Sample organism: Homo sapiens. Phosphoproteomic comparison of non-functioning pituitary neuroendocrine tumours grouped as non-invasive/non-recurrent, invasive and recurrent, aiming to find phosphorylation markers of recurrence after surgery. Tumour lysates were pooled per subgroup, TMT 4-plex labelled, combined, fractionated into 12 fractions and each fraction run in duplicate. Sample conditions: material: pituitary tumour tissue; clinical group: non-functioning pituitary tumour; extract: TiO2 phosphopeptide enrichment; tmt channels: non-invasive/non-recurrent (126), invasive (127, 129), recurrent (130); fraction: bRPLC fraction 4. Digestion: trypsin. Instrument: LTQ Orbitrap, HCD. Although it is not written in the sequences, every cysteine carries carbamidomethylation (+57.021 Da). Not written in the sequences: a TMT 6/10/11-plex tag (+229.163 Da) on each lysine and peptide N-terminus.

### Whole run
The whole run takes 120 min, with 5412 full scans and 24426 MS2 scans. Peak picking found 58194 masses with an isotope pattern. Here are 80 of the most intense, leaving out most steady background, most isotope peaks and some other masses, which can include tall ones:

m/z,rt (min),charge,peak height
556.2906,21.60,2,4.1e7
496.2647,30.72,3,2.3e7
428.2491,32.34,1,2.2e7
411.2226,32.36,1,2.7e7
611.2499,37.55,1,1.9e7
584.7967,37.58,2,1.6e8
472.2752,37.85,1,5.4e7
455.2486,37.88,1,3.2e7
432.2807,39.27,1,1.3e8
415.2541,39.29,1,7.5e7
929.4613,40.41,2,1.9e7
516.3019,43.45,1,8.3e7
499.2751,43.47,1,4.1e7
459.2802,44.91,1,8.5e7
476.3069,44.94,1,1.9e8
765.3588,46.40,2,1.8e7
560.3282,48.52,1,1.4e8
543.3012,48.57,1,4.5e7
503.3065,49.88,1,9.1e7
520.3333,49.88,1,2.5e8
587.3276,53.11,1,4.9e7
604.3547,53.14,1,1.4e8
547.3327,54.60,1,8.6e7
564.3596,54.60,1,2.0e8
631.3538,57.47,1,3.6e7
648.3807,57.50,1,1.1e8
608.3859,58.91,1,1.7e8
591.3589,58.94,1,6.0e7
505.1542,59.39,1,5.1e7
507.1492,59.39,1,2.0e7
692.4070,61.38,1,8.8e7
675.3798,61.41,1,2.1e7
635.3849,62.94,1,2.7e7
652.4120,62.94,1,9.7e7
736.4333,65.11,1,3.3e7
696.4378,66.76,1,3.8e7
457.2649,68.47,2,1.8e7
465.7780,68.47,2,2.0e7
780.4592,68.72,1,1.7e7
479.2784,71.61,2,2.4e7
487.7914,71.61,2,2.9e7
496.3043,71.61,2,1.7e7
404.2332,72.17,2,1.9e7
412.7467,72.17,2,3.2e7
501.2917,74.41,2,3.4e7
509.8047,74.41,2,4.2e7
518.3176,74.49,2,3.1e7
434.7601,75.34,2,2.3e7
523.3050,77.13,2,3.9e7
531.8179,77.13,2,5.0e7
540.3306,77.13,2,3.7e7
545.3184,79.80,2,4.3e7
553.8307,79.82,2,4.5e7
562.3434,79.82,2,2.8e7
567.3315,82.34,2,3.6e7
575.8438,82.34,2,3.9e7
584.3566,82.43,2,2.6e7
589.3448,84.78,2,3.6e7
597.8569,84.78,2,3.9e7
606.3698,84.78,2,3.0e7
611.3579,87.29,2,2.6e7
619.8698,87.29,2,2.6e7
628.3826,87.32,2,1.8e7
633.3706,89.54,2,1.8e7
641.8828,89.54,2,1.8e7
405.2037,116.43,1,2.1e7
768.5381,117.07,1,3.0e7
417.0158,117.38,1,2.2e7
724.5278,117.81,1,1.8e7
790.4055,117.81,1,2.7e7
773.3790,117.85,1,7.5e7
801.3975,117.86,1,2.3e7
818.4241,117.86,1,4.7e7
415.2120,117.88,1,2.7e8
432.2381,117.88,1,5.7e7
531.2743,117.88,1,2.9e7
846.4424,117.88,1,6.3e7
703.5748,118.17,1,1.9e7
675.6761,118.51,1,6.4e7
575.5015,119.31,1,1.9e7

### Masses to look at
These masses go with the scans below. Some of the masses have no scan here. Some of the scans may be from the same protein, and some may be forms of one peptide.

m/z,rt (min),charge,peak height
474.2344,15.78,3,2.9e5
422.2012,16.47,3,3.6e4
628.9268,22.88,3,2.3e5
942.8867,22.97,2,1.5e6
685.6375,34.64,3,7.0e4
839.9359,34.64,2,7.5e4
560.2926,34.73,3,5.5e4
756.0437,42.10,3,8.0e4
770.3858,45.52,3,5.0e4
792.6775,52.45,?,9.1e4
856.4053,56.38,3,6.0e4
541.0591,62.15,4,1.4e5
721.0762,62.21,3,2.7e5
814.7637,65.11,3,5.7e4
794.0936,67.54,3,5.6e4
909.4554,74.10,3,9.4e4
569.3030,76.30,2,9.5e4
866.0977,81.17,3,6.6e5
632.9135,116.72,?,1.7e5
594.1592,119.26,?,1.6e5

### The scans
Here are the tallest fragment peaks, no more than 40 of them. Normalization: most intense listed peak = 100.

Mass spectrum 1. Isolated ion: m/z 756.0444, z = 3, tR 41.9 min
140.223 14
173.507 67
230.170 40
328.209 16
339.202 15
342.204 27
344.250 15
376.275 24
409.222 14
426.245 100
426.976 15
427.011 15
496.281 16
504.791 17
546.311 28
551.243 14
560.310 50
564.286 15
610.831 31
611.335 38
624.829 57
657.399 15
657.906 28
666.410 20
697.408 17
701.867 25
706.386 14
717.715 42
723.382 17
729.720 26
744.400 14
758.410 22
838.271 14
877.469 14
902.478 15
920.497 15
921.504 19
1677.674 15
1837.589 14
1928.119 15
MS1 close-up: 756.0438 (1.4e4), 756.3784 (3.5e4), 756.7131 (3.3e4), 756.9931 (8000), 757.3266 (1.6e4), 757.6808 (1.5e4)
Candidate: RPAEPGGPQEPGLASS[+79.9663]PPGR
Match probability: 80%
Also possible: RPAEPGGPQEPGLAS[+79.9663]SPPGR 10%
The fragments leave the site open.
From: ATP-binding cassette sub-family A member 2 (ABCA2, Q9BZC7)
Marked peaks for the leading candidate:
* 426.245 = y4
* 342.204 = b4++
* 496.281 = b8++
* 560.310 = b9++
* 624.829 = b10++
* 701.867 = b12++
* 758.410 = b13++
* 409.222 = y4-NH3
* 920.497 = y10-H3PO4
* 877.469 = b7-NH3
* 723.382 = precursor-H3PO4+++
* 339.202 = int(PGLA)
* 230.170 = whole tag

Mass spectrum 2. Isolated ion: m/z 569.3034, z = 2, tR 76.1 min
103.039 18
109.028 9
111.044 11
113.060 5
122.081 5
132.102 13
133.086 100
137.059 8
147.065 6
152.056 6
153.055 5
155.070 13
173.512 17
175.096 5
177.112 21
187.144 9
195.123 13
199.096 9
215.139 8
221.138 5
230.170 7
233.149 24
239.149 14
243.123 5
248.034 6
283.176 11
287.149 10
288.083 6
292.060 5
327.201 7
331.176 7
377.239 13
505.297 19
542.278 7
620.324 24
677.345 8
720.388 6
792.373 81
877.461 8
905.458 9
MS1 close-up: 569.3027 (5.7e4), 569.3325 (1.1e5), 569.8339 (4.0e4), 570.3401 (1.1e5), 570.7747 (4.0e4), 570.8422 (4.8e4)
Candidate: FQDGDLTL
Match probability: 99%
From: Glutathione S-transferase P (GSTP1, P09211)
Marked peaks:
* 132.102 = y1
* 233.149 = y2
* 377.239 = b1
* 505.297 = b2
* 620.324 = b3
* 677.345 = b4
* 792.373 = b5
* 905.458 = b6
* 215.139 = y2-H2O
* 877.461 = a6
* 288.083 = int(DGD)
* 230.170 = whole tag

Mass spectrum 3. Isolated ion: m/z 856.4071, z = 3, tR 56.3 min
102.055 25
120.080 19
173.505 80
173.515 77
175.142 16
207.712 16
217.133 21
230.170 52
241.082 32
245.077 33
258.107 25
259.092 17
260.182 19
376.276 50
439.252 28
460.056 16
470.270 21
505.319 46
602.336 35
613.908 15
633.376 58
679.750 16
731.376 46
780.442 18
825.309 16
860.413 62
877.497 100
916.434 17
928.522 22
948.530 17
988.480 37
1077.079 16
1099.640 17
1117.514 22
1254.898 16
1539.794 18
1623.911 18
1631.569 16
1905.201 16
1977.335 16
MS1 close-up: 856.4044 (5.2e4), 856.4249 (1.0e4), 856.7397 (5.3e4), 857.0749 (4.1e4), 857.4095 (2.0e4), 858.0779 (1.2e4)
Candidate: VGSEEEQEEEDEAPFQEK
Match probability: 99%
From: Nuclear ubiquitous casein and cyclin-dependent kinase substrate 1 (NUCKS1, Q9H1E3)
Marked peaks:
* 376.276 = y1
* 505.319 = y2
* 633.376 = y3
* 780.442 = y4
* 877.497 = y5
* 439.252 = y5++
* 948.530 = y6
* 602.336 = b4
* 731.376 = b5
* 860.413 = b6
* 988.480 = b7
* 1117.514 = b8
* 241.082 = int(EE-H2O)
* 245.077 = int(ED)
* 258.107 = int(EQ)
* 259.092 = int(EE)
* 102.055 = imm. E
* 120.080 = imm. F
* 230.170 = whole tag

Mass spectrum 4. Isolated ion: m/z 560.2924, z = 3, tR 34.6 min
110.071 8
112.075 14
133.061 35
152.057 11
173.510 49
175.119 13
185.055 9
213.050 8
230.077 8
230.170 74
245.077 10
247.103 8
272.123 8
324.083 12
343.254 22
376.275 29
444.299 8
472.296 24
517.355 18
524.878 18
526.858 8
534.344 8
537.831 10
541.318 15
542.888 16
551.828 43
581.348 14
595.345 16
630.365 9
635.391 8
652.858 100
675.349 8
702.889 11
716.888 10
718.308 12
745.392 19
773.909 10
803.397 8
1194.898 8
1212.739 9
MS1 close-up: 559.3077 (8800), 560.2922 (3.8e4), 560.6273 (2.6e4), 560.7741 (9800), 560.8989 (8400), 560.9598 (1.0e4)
Candidate: LESADKSDQNN
Match probability: 99%
From: THUMP domain-containing protein 1 (THUMPD1, Q9NXG2)
Marked peaks:
* 133.061 = y1
* 247.103 = y2
* 343.254 = b1
* 472.296 = b2
* 630.365 = b4
* 745.392 = b5
* 551.828 = b6++
* 595.345 = b7++
* 652.858 = b8++
* 716.888 = b9++
* 773.909 = b10++
* 230.077 = y2-NH3
* 541.318 = b3-H2O
* 444.299 = a2
* 675.349 = int(DKSD)
* 230.170 = whole tag

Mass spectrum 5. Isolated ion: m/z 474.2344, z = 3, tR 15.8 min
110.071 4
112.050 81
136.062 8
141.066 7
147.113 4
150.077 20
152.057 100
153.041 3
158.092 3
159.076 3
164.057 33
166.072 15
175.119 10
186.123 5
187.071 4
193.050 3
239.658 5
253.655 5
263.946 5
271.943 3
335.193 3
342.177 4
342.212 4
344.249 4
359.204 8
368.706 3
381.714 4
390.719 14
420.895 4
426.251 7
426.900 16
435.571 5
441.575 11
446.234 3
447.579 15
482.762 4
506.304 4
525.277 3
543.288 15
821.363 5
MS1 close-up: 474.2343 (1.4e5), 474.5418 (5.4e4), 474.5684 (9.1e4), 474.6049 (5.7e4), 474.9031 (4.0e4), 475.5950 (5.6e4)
Candidate: RHSTS[+79.9663]PSPSR
Match probability: 75%
Also possible: RHS[+79.9663]TSPSPSR 5%; RHST[+79.9663]SPSPSR 5%
The fragments leave the site open.
From: U2 snRNP-associated SURP motif-containing protein (U2SURP, O15042)
Marked peaks for the leading candidate:
* 175.119 = y1
* 359.204 = y3
* 446.234 = y4
* 543.288 = y5
* 158.092 = y1-NH3
* 342.177 = y3-NH3
* 525.277 = y5-H2O
* 506.304 = b2-NH3
* 253.655 = b2-NH3++
* 390.719 = b5-H3PO4++
* 482.762 = b7-H3PO4++
* 441.575 = precursor-H3PO4+++
* 110.071 = imm. H

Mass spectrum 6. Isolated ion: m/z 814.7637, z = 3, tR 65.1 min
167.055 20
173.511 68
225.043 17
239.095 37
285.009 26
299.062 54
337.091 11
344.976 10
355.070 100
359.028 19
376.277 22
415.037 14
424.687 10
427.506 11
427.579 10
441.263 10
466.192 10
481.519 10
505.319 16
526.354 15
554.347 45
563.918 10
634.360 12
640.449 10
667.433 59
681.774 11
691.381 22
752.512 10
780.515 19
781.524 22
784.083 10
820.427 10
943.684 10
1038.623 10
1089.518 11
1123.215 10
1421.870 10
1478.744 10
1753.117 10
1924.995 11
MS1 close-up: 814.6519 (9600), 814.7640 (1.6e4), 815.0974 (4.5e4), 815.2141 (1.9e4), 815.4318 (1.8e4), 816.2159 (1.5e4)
Candidate: GPGLIISTQEQGPDEGEEK
Match probability: 99%
From: Amyloid beta precursor protein binding family B member 1 (APBB1, O00213)
Marked peaks:
* 376.277 = y1
* 505.319 = y2
* 634.360 = y3
* 691.381 = y4
* 820.427 = y5
* 1089.518 = y8
* 441.263 = b3
* 554.347 = b4
* 667.433 = b5
* 780.515 = b6
* 526.354 = a4
* 752.512 = a6

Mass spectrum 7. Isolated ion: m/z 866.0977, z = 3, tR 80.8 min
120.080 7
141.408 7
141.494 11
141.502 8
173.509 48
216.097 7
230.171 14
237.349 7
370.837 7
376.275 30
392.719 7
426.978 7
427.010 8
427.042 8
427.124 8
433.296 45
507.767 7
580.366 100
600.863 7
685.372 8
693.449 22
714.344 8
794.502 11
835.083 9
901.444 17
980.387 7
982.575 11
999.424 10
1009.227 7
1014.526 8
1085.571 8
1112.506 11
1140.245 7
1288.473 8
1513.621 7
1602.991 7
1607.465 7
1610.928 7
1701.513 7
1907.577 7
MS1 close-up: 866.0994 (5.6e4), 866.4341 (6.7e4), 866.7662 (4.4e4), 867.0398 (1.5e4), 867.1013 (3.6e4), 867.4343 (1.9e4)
Candidate: GTLS[+79.9663]DSEIETNSATSTIFGK
Match probability: 55%
Also possible: GTLSDS[+79.9663]EIETNSATSTIFGK 25%; GT[+79.9663]LSDSEIETNSATSTIFGK 10%
The fragments leave the site open.
From: MAP kinase-activating death domain protein (MADD, Q8WXG6)
Marked peaks for the leading candidate:
* 376.275 = y1
* 433.296 = y2
* 580.366 = y3
* 693.449 = y4
* 794.502 = y5
* 982.575 = y7
* 999.424 = b7
* 1112.506 = b8
* 685.372 = b5-H3PO4
* 901.444 = b7-H3PO4
* 1014.526 = b8-H3PO4
* 216.097 = int(TN)
* 120.080 = imm. F
* 230.171 = whole tag

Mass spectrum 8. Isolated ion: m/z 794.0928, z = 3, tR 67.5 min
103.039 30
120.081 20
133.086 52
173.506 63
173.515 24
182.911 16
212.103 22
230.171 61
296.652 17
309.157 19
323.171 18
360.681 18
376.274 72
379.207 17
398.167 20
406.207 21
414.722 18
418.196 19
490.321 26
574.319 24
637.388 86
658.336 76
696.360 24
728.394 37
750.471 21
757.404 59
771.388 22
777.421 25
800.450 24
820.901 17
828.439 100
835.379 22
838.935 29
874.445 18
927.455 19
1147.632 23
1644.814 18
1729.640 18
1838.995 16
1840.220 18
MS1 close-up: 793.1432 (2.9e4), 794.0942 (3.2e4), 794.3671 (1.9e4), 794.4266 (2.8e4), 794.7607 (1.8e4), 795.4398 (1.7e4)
Candidate: QGQDVAPPPNPGDQIFNK
Match probability: 99%
From: Microtubule-associated protein RP/EB family member 3 (MAPRE3, Q9UPY8)
Marked peaks:
* 376.274 = y1
* 490.321 = y2
* 637.388 = y3
* 750.471 = y4
* 1147.632 = y8
* 574.319 = y8++
* 728.394 = y11++
* 658.336 = b4
* 757.404 = b5
* 828.439 = b6
* 800.450 = a6
* 212.103 = int(PN)
* 309.157 = int(PPN)
* 398.167 = int(PGDQ)
* 406.207 = int(PPPN)
* 120.081 = imm. F
* 230.171 = whole tag

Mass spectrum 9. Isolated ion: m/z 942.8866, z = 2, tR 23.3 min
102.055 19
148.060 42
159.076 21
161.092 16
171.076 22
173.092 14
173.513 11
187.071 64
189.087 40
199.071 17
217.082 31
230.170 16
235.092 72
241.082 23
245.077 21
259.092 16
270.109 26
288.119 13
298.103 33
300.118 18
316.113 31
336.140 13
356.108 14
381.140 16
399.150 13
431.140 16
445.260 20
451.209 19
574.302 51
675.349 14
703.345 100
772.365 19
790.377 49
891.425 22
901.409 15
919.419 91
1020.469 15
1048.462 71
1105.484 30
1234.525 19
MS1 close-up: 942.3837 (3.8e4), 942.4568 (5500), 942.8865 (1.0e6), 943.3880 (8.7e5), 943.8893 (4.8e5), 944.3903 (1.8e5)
Candidate: SQEESEEGEEDATSE
Match probability: 99%
From: Secretogranin-1 (CHGB, P05060)
Marked peaks:
* 148.060 = y1
* 235.092 = y2
* 336.140 = y3
* 445.260 = b2
* 574.302 = b3
* 703.345 = b4
* 790.377 = b5
* 919.419 = b6
* 1048.462 = b7
* 1105.484 = b8
* 1234.525 = b9
* 217.082 = y2-H2O
* 772.365 = b5-H2O
* 901.409 = b6-H2O
* 675.349 = a4
* 891.425 = a6
* 1020.469 = a7
* 159.076 = int(EG-CO)
* 161.092 = int(TS-CO)
* 171.076 = int(TS-H2O)
* 173.092 = int(AT)
* 187.071 = int(EG)
* 189.087 = int(TS)
* 241.082 = int(EE-H2O)
* 245.077 = int(ED)
* 259.092 = int(EE)
* 270.109 = int(DAT-H2O)
* 288.119 = int(DAT)
* 298.103 = int(EEG-H2O)
* 316.113 = int(EEG)
* 431.140 = int(GEED)
* 102.055 = imm. E
* 230.170 = whole tag

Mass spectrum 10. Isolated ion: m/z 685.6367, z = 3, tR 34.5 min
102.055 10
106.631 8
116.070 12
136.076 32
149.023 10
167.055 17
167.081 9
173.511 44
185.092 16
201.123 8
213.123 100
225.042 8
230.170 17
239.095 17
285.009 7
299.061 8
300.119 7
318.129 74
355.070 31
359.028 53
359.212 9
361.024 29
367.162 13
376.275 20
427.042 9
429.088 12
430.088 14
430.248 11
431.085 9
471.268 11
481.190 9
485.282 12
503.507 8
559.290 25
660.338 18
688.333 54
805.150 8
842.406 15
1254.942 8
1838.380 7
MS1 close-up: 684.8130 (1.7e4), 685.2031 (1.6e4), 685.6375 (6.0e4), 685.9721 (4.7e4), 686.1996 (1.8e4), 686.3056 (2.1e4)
Candidate: EAEEPGPDSENSQENPP
Match probability: 90%
From: MAP kinase-activating death domain protein (MADD, Q8WXG6)
Marked peaks:
* 116.070 = y1
* 213.123 = y2
* 359.212 = b1
* 430.248 = b2
* 559.290 = b3
* 688.333 = b4
* 842.406 = b6
* 660.338 = a4
* 300.119 = int(PDS)
* 367.162 = int(PGPD)
* 102.055 = imm. E
* 230.170 = whole tag

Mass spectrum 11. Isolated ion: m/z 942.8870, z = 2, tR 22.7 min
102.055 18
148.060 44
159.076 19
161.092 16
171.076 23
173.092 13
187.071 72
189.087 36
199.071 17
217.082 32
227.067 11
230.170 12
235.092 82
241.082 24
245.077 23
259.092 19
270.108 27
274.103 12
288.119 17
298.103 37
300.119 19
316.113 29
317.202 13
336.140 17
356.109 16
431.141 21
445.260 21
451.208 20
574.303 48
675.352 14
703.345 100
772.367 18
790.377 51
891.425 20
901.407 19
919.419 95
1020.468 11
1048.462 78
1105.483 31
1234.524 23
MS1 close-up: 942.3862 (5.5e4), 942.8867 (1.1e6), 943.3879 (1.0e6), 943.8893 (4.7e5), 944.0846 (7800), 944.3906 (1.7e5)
Same precursor as scan 9. Shared peaks include that scan's b5, b6, b7, b8, b9, y1, y2 and y3.
Candidate: SQEESEEGEEDATSE
Match probability: 99%
From: Secretogranin-1 (CHGB, P05060)
Marked peaks:
* 148.060 = y1
* 235.092 = y2
* 336.140 = y3
* 317.202 = b1
* 445.260 = b2
* 574.303 = b3
* 703.345 = b4
* 790.377 = b5
* 919.419 = b6
* 1048.462 = b7
* 1105.483 = b8
* 1234.524 = b9
* 217.082 = y2-H2O
* 772.367 = b5-H2O
* 901.407 = b6-H2O
* 675.352 = a4
* 891.425 = a6
* 1020.468 = a7
* 159.076 = int(EG-CO)
* 161.092 = int(TS-CO)
* 171.076 = int(TS-H2O)
* 173.092 = int(AT)
* 187.071 = int(EG)
* 189.087 = int(TS)
* 227.067 = int(ED-H2O)
* 241.082 = int(EE-H2O)
* 245.077 = int(ED)
* 259.092 = int(EE)
* 270.108 = int(DAT-H2O)
* 288.119 = int(DAT)
* 298.103 = int(EEG-H2O)
* 316.113 = int(EEG)
* 431.141 = int(GEED)
* 102.055 = imm. E
* 230.170 = whole tag

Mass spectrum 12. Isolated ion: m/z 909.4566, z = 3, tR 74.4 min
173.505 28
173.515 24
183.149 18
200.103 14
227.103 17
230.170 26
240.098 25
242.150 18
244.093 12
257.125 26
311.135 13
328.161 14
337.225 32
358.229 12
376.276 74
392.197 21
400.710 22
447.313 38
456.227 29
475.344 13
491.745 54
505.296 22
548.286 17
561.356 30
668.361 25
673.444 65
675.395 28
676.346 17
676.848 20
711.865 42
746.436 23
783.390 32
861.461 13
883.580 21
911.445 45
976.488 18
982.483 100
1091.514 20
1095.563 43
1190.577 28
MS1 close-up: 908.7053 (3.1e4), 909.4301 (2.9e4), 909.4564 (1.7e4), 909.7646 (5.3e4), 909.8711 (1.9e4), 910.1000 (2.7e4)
Candidate: T[+79.9663]ALFEEISRSGELAQEYDK picked at isotope +2
Match probability: 30%
Also possible: TALFEEIS[+79.9663]RSGELAQEYDK picked at isotope +2 5%; TALFEEISRS[+79.9663]GELAQEYDK picked at isotope +2 5%
The fragments leave the site open.
From: Structural maintenance of chromosomes protein 1A (SMC1A, Q14683), if the peptide is right
Marked peaks for the leading candidate:
* 783.390 = y4
* 392.197 = y4++
* 911.445 = y5
* 456.227 = y5++
* 982.483 = y6
* 491.745 = y6++
* 1095.563 = y7
* 548.286 = y7++

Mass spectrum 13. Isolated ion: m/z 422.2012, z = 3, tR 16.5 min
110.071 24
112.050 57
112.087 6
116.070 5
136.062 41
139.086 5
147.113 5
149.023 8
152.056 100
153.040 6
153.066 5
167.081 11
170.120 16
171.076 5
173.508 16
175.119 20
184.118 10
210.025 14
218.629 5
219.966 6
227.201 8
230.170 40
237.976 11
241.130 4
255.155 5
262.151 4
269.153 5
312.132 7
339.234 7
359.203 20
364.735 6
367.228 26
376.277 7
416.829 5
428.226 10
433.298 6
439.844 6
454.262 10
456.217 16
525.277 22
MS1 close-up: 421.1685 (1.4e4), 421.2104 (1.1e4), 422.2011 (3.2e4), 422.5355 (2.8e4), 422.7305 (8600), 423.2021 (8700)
Candidate: HSTSPS[+79.9663]PSR
Match probability: 90%
From: U2 snRNP-associated SURP motif-containing protein (U2SURP, O15042)
Marked peaks:
* 175.119 = y1
* 262.151 = y2
* 359.203 = y3
* 312.132 = y5++
* 367.228 = b1
* 184.118 = b1++
* 454.262 = b2
* 428.226 = y4-H3PO4
* 525.277 = y5-H3PO4
* 218.629 = b2-H2O++
* 269.153 = b3-H2O++
* 339.234 = a1
* 110.071 = imm. H
* 112.087 = imm. R-NH3
* 230.170 = whole tag

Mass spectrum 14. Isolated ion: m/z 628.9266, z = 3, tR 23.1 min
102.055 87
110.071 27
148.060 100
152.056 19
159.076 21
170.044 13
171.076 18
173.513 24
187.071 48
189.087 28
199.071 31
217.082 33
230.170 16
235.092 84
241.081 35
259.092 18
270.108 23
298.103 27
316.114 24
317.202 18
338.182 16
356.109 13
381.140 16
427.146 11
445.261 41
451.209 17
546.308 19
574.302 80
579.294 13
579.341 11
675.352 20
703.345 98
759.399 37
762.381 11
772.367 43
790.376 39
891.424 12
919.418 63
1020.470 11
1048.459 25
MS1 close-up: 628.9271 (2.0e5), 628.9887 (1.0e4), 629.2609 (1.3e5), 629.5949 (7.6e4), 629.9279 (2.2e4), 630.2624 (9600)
The same neutral mass as scan 9, at another charge and at about the same time. Recurring here: scan 9's b2, b3, b4, b5, b6, b7, y1 and y2.
Candidate: SQEESEEGEEDATSE
Match probability: 99%
From: Secretogranin-1 (CHGB, P05060)
Marked peaks:
* 148.060 = y1
* 235.092 = y2
* 317.202 = b1
* 445.261 = b2
* 574.302 = b3
* 703.345 = b4
* 790.376 = b5
* 919.418 = b6
* 1048.459 = b7
* 217.082 = y2-H2O
* 772.367 = b5-H2O
* 546.308 = a3
* 675.352 = a4
* 762.381 = a5
* 891.424 = a6
* 1020.470 = a7
* 159.076 = int(EG-CO)
* 171.076 = int(TS-H2O)
* 187.071 = int(EG)
* 189.087 = int(TS)
* 241.081 = int(EE-H2O)
* 259.092 = int(EE)
* 298.103 = int(EEG-H2O)
* 316.114 = int(EEG)
* 102.055 = imm. E
* 230.170 = whole tag

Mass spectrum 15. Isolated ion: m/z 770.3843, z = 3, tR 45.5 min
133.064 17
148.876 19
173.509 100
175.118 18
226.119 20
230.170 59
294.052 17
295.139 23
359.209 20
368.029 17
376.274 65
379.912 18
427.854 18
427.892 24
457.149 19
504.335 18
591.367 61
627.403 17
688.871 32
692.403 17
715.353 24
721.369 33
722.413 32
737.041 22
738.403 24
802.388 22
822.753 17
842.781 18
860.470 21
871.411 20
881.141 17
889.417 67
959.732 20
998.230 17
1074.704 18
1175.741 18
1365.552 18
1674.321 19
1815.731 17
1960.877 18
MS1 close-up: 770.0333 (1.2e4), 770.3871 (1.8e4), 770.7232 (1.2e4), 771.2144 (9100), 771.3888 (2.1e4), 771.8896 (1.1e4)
Candidate: EANNGSSPAGSLADAM[+15.9949]SQK
Match probability: 90%
From: Signal transducer and activator of transcription 5B (STAT5B, P51692)
Marked peaks:
* 376.274 = y1
* 504.335 = y2
* 591.367 = y3
* 738.403 = y4
* 359.209 = b1
* 715.353 = b5
* 802.388 = b6
* 889.417 = b7
* 721.369 = y4-NH3
* 860.470 = y6-CH4SO
* 871.411 = b7-H2O
* 226.119 = int(PAG)
* 230.170 = whole tag

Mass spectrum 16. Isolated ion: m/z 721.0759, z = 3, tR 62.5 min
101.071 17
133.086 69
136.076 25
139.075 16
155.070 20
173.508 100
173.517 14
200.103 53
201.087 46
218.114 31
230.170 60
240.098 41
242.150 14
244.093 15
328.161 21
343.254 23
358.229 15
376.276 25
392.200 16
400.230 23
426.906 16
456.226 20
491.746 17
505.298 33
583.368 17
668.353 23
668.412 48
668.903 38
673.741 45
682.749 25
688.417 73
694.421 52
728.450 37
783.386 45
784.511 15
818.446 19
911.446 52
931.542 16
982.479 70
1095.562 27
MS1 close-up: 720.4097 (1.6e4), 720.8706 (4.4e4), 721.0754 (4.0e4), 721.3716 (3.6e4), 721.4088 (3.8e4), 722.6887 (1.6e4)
Candidate: LIGTAVPQRTS[+79.9663]PTGPK
Match probability: 85%
Also possible: LIGTAVPQRT[+79.9663]SPTGPK 5%
The fragments leave the site open.
From: Microtubule-associated protein RP/EB family member 3 (MAPRE3, Q9UPY8)
Marked peaks for the leading candidate:
* 376.276 = y1
* 728.450 = y5
* 343.254 = b1
* 784.511 = b6
* 583.368 = b9++
* 688.417 = precursor-H3PO4+++
* 101.071 = imm. Q
* 230.170 = whole tag

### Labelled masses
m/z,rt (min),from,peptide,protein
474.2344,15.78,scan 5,RHSTS[+79.9663]PSPSR (site uncertain),U2SURP
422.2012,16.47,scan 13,HSTSPS[+79.9663]PSR,U2SURP
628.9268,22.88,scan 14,SQEESEEGEEDATSE,CHGB
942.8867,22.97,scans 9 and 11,SQEESEEGEEDATSE,CHGB
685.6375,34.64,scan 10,EAEEPGPDSENSQENPP,MADD
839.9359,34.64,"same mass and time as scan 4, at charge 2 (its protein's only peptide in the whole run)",LESADKSDQNN,THUMPD1 (rests on one peptide)
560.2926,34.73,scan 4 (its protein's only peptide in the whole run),LESADKSDQNN,THUMPD1 (rests on one peptide)
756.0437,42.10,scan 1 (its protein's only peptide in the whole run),RPAEPGGPQEPGLASS[+79.9663]PPGR (site uncertain),ABCA2 (rests on one peptide)
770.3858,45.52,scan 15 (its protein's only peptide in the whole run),EANNGSSPAGSLADAM[+15.9949]SQK,STAT5B (rests on one peptide)
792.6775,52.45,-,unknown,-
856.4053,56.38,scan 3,VGSEEEQEEEDEAPFQEK,NUCKS1
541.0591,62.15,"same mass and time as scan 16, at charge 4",LIGTAVPQRTS[+79.9663]PTGPK (site uncertain),MAPRE3
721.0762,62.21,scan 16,LIGTAVPQRTS[+79.9663]PTGPK (site uncertain),MAPRE3
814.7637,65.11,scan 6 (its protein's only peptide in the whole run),GPGLIISTQEQGPDEGEEK,APBB1 (rests on one peptide)
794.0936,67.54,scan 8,QGQDVAPPPNPGDQIFNK,MAPRE3
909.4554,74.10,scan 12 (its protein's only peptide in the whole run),T[+79.9663]ALFEEISRSGELAQEYDK picked at isotope +2 (only a guess),"SMC1A, if the peptide is right (rests on one peptide)"
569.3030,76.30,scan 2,FQDGDLTL,GSTP1
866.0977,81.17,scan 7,GTLS[+79.9663]DSEIETNSATSTIFGK (site uncertain),MADD
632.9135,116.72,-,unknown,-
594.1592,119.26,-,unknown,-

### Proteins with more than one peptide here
- Scans 5 and 13: 2 peptides of U2 snRNP-associated SURP motif-containing protein (U2SURP, O15042). These scans cover residues 928-937 of its 1029 residues.
- Scans 7 and 10: 2 peptides of MAP kinase-activating death domain protein (MADD, Q8WXG6). These scans cover residues 681-697 and 1236-1255 of its 1647 residues.
- Scans 8 and 16: 2 peptides of Microtubule-associated protein RP/EB family member 3 (MAPRE3, Q9UPY8). These scans cover residues 131-148 and 152-167 of its 281 residues.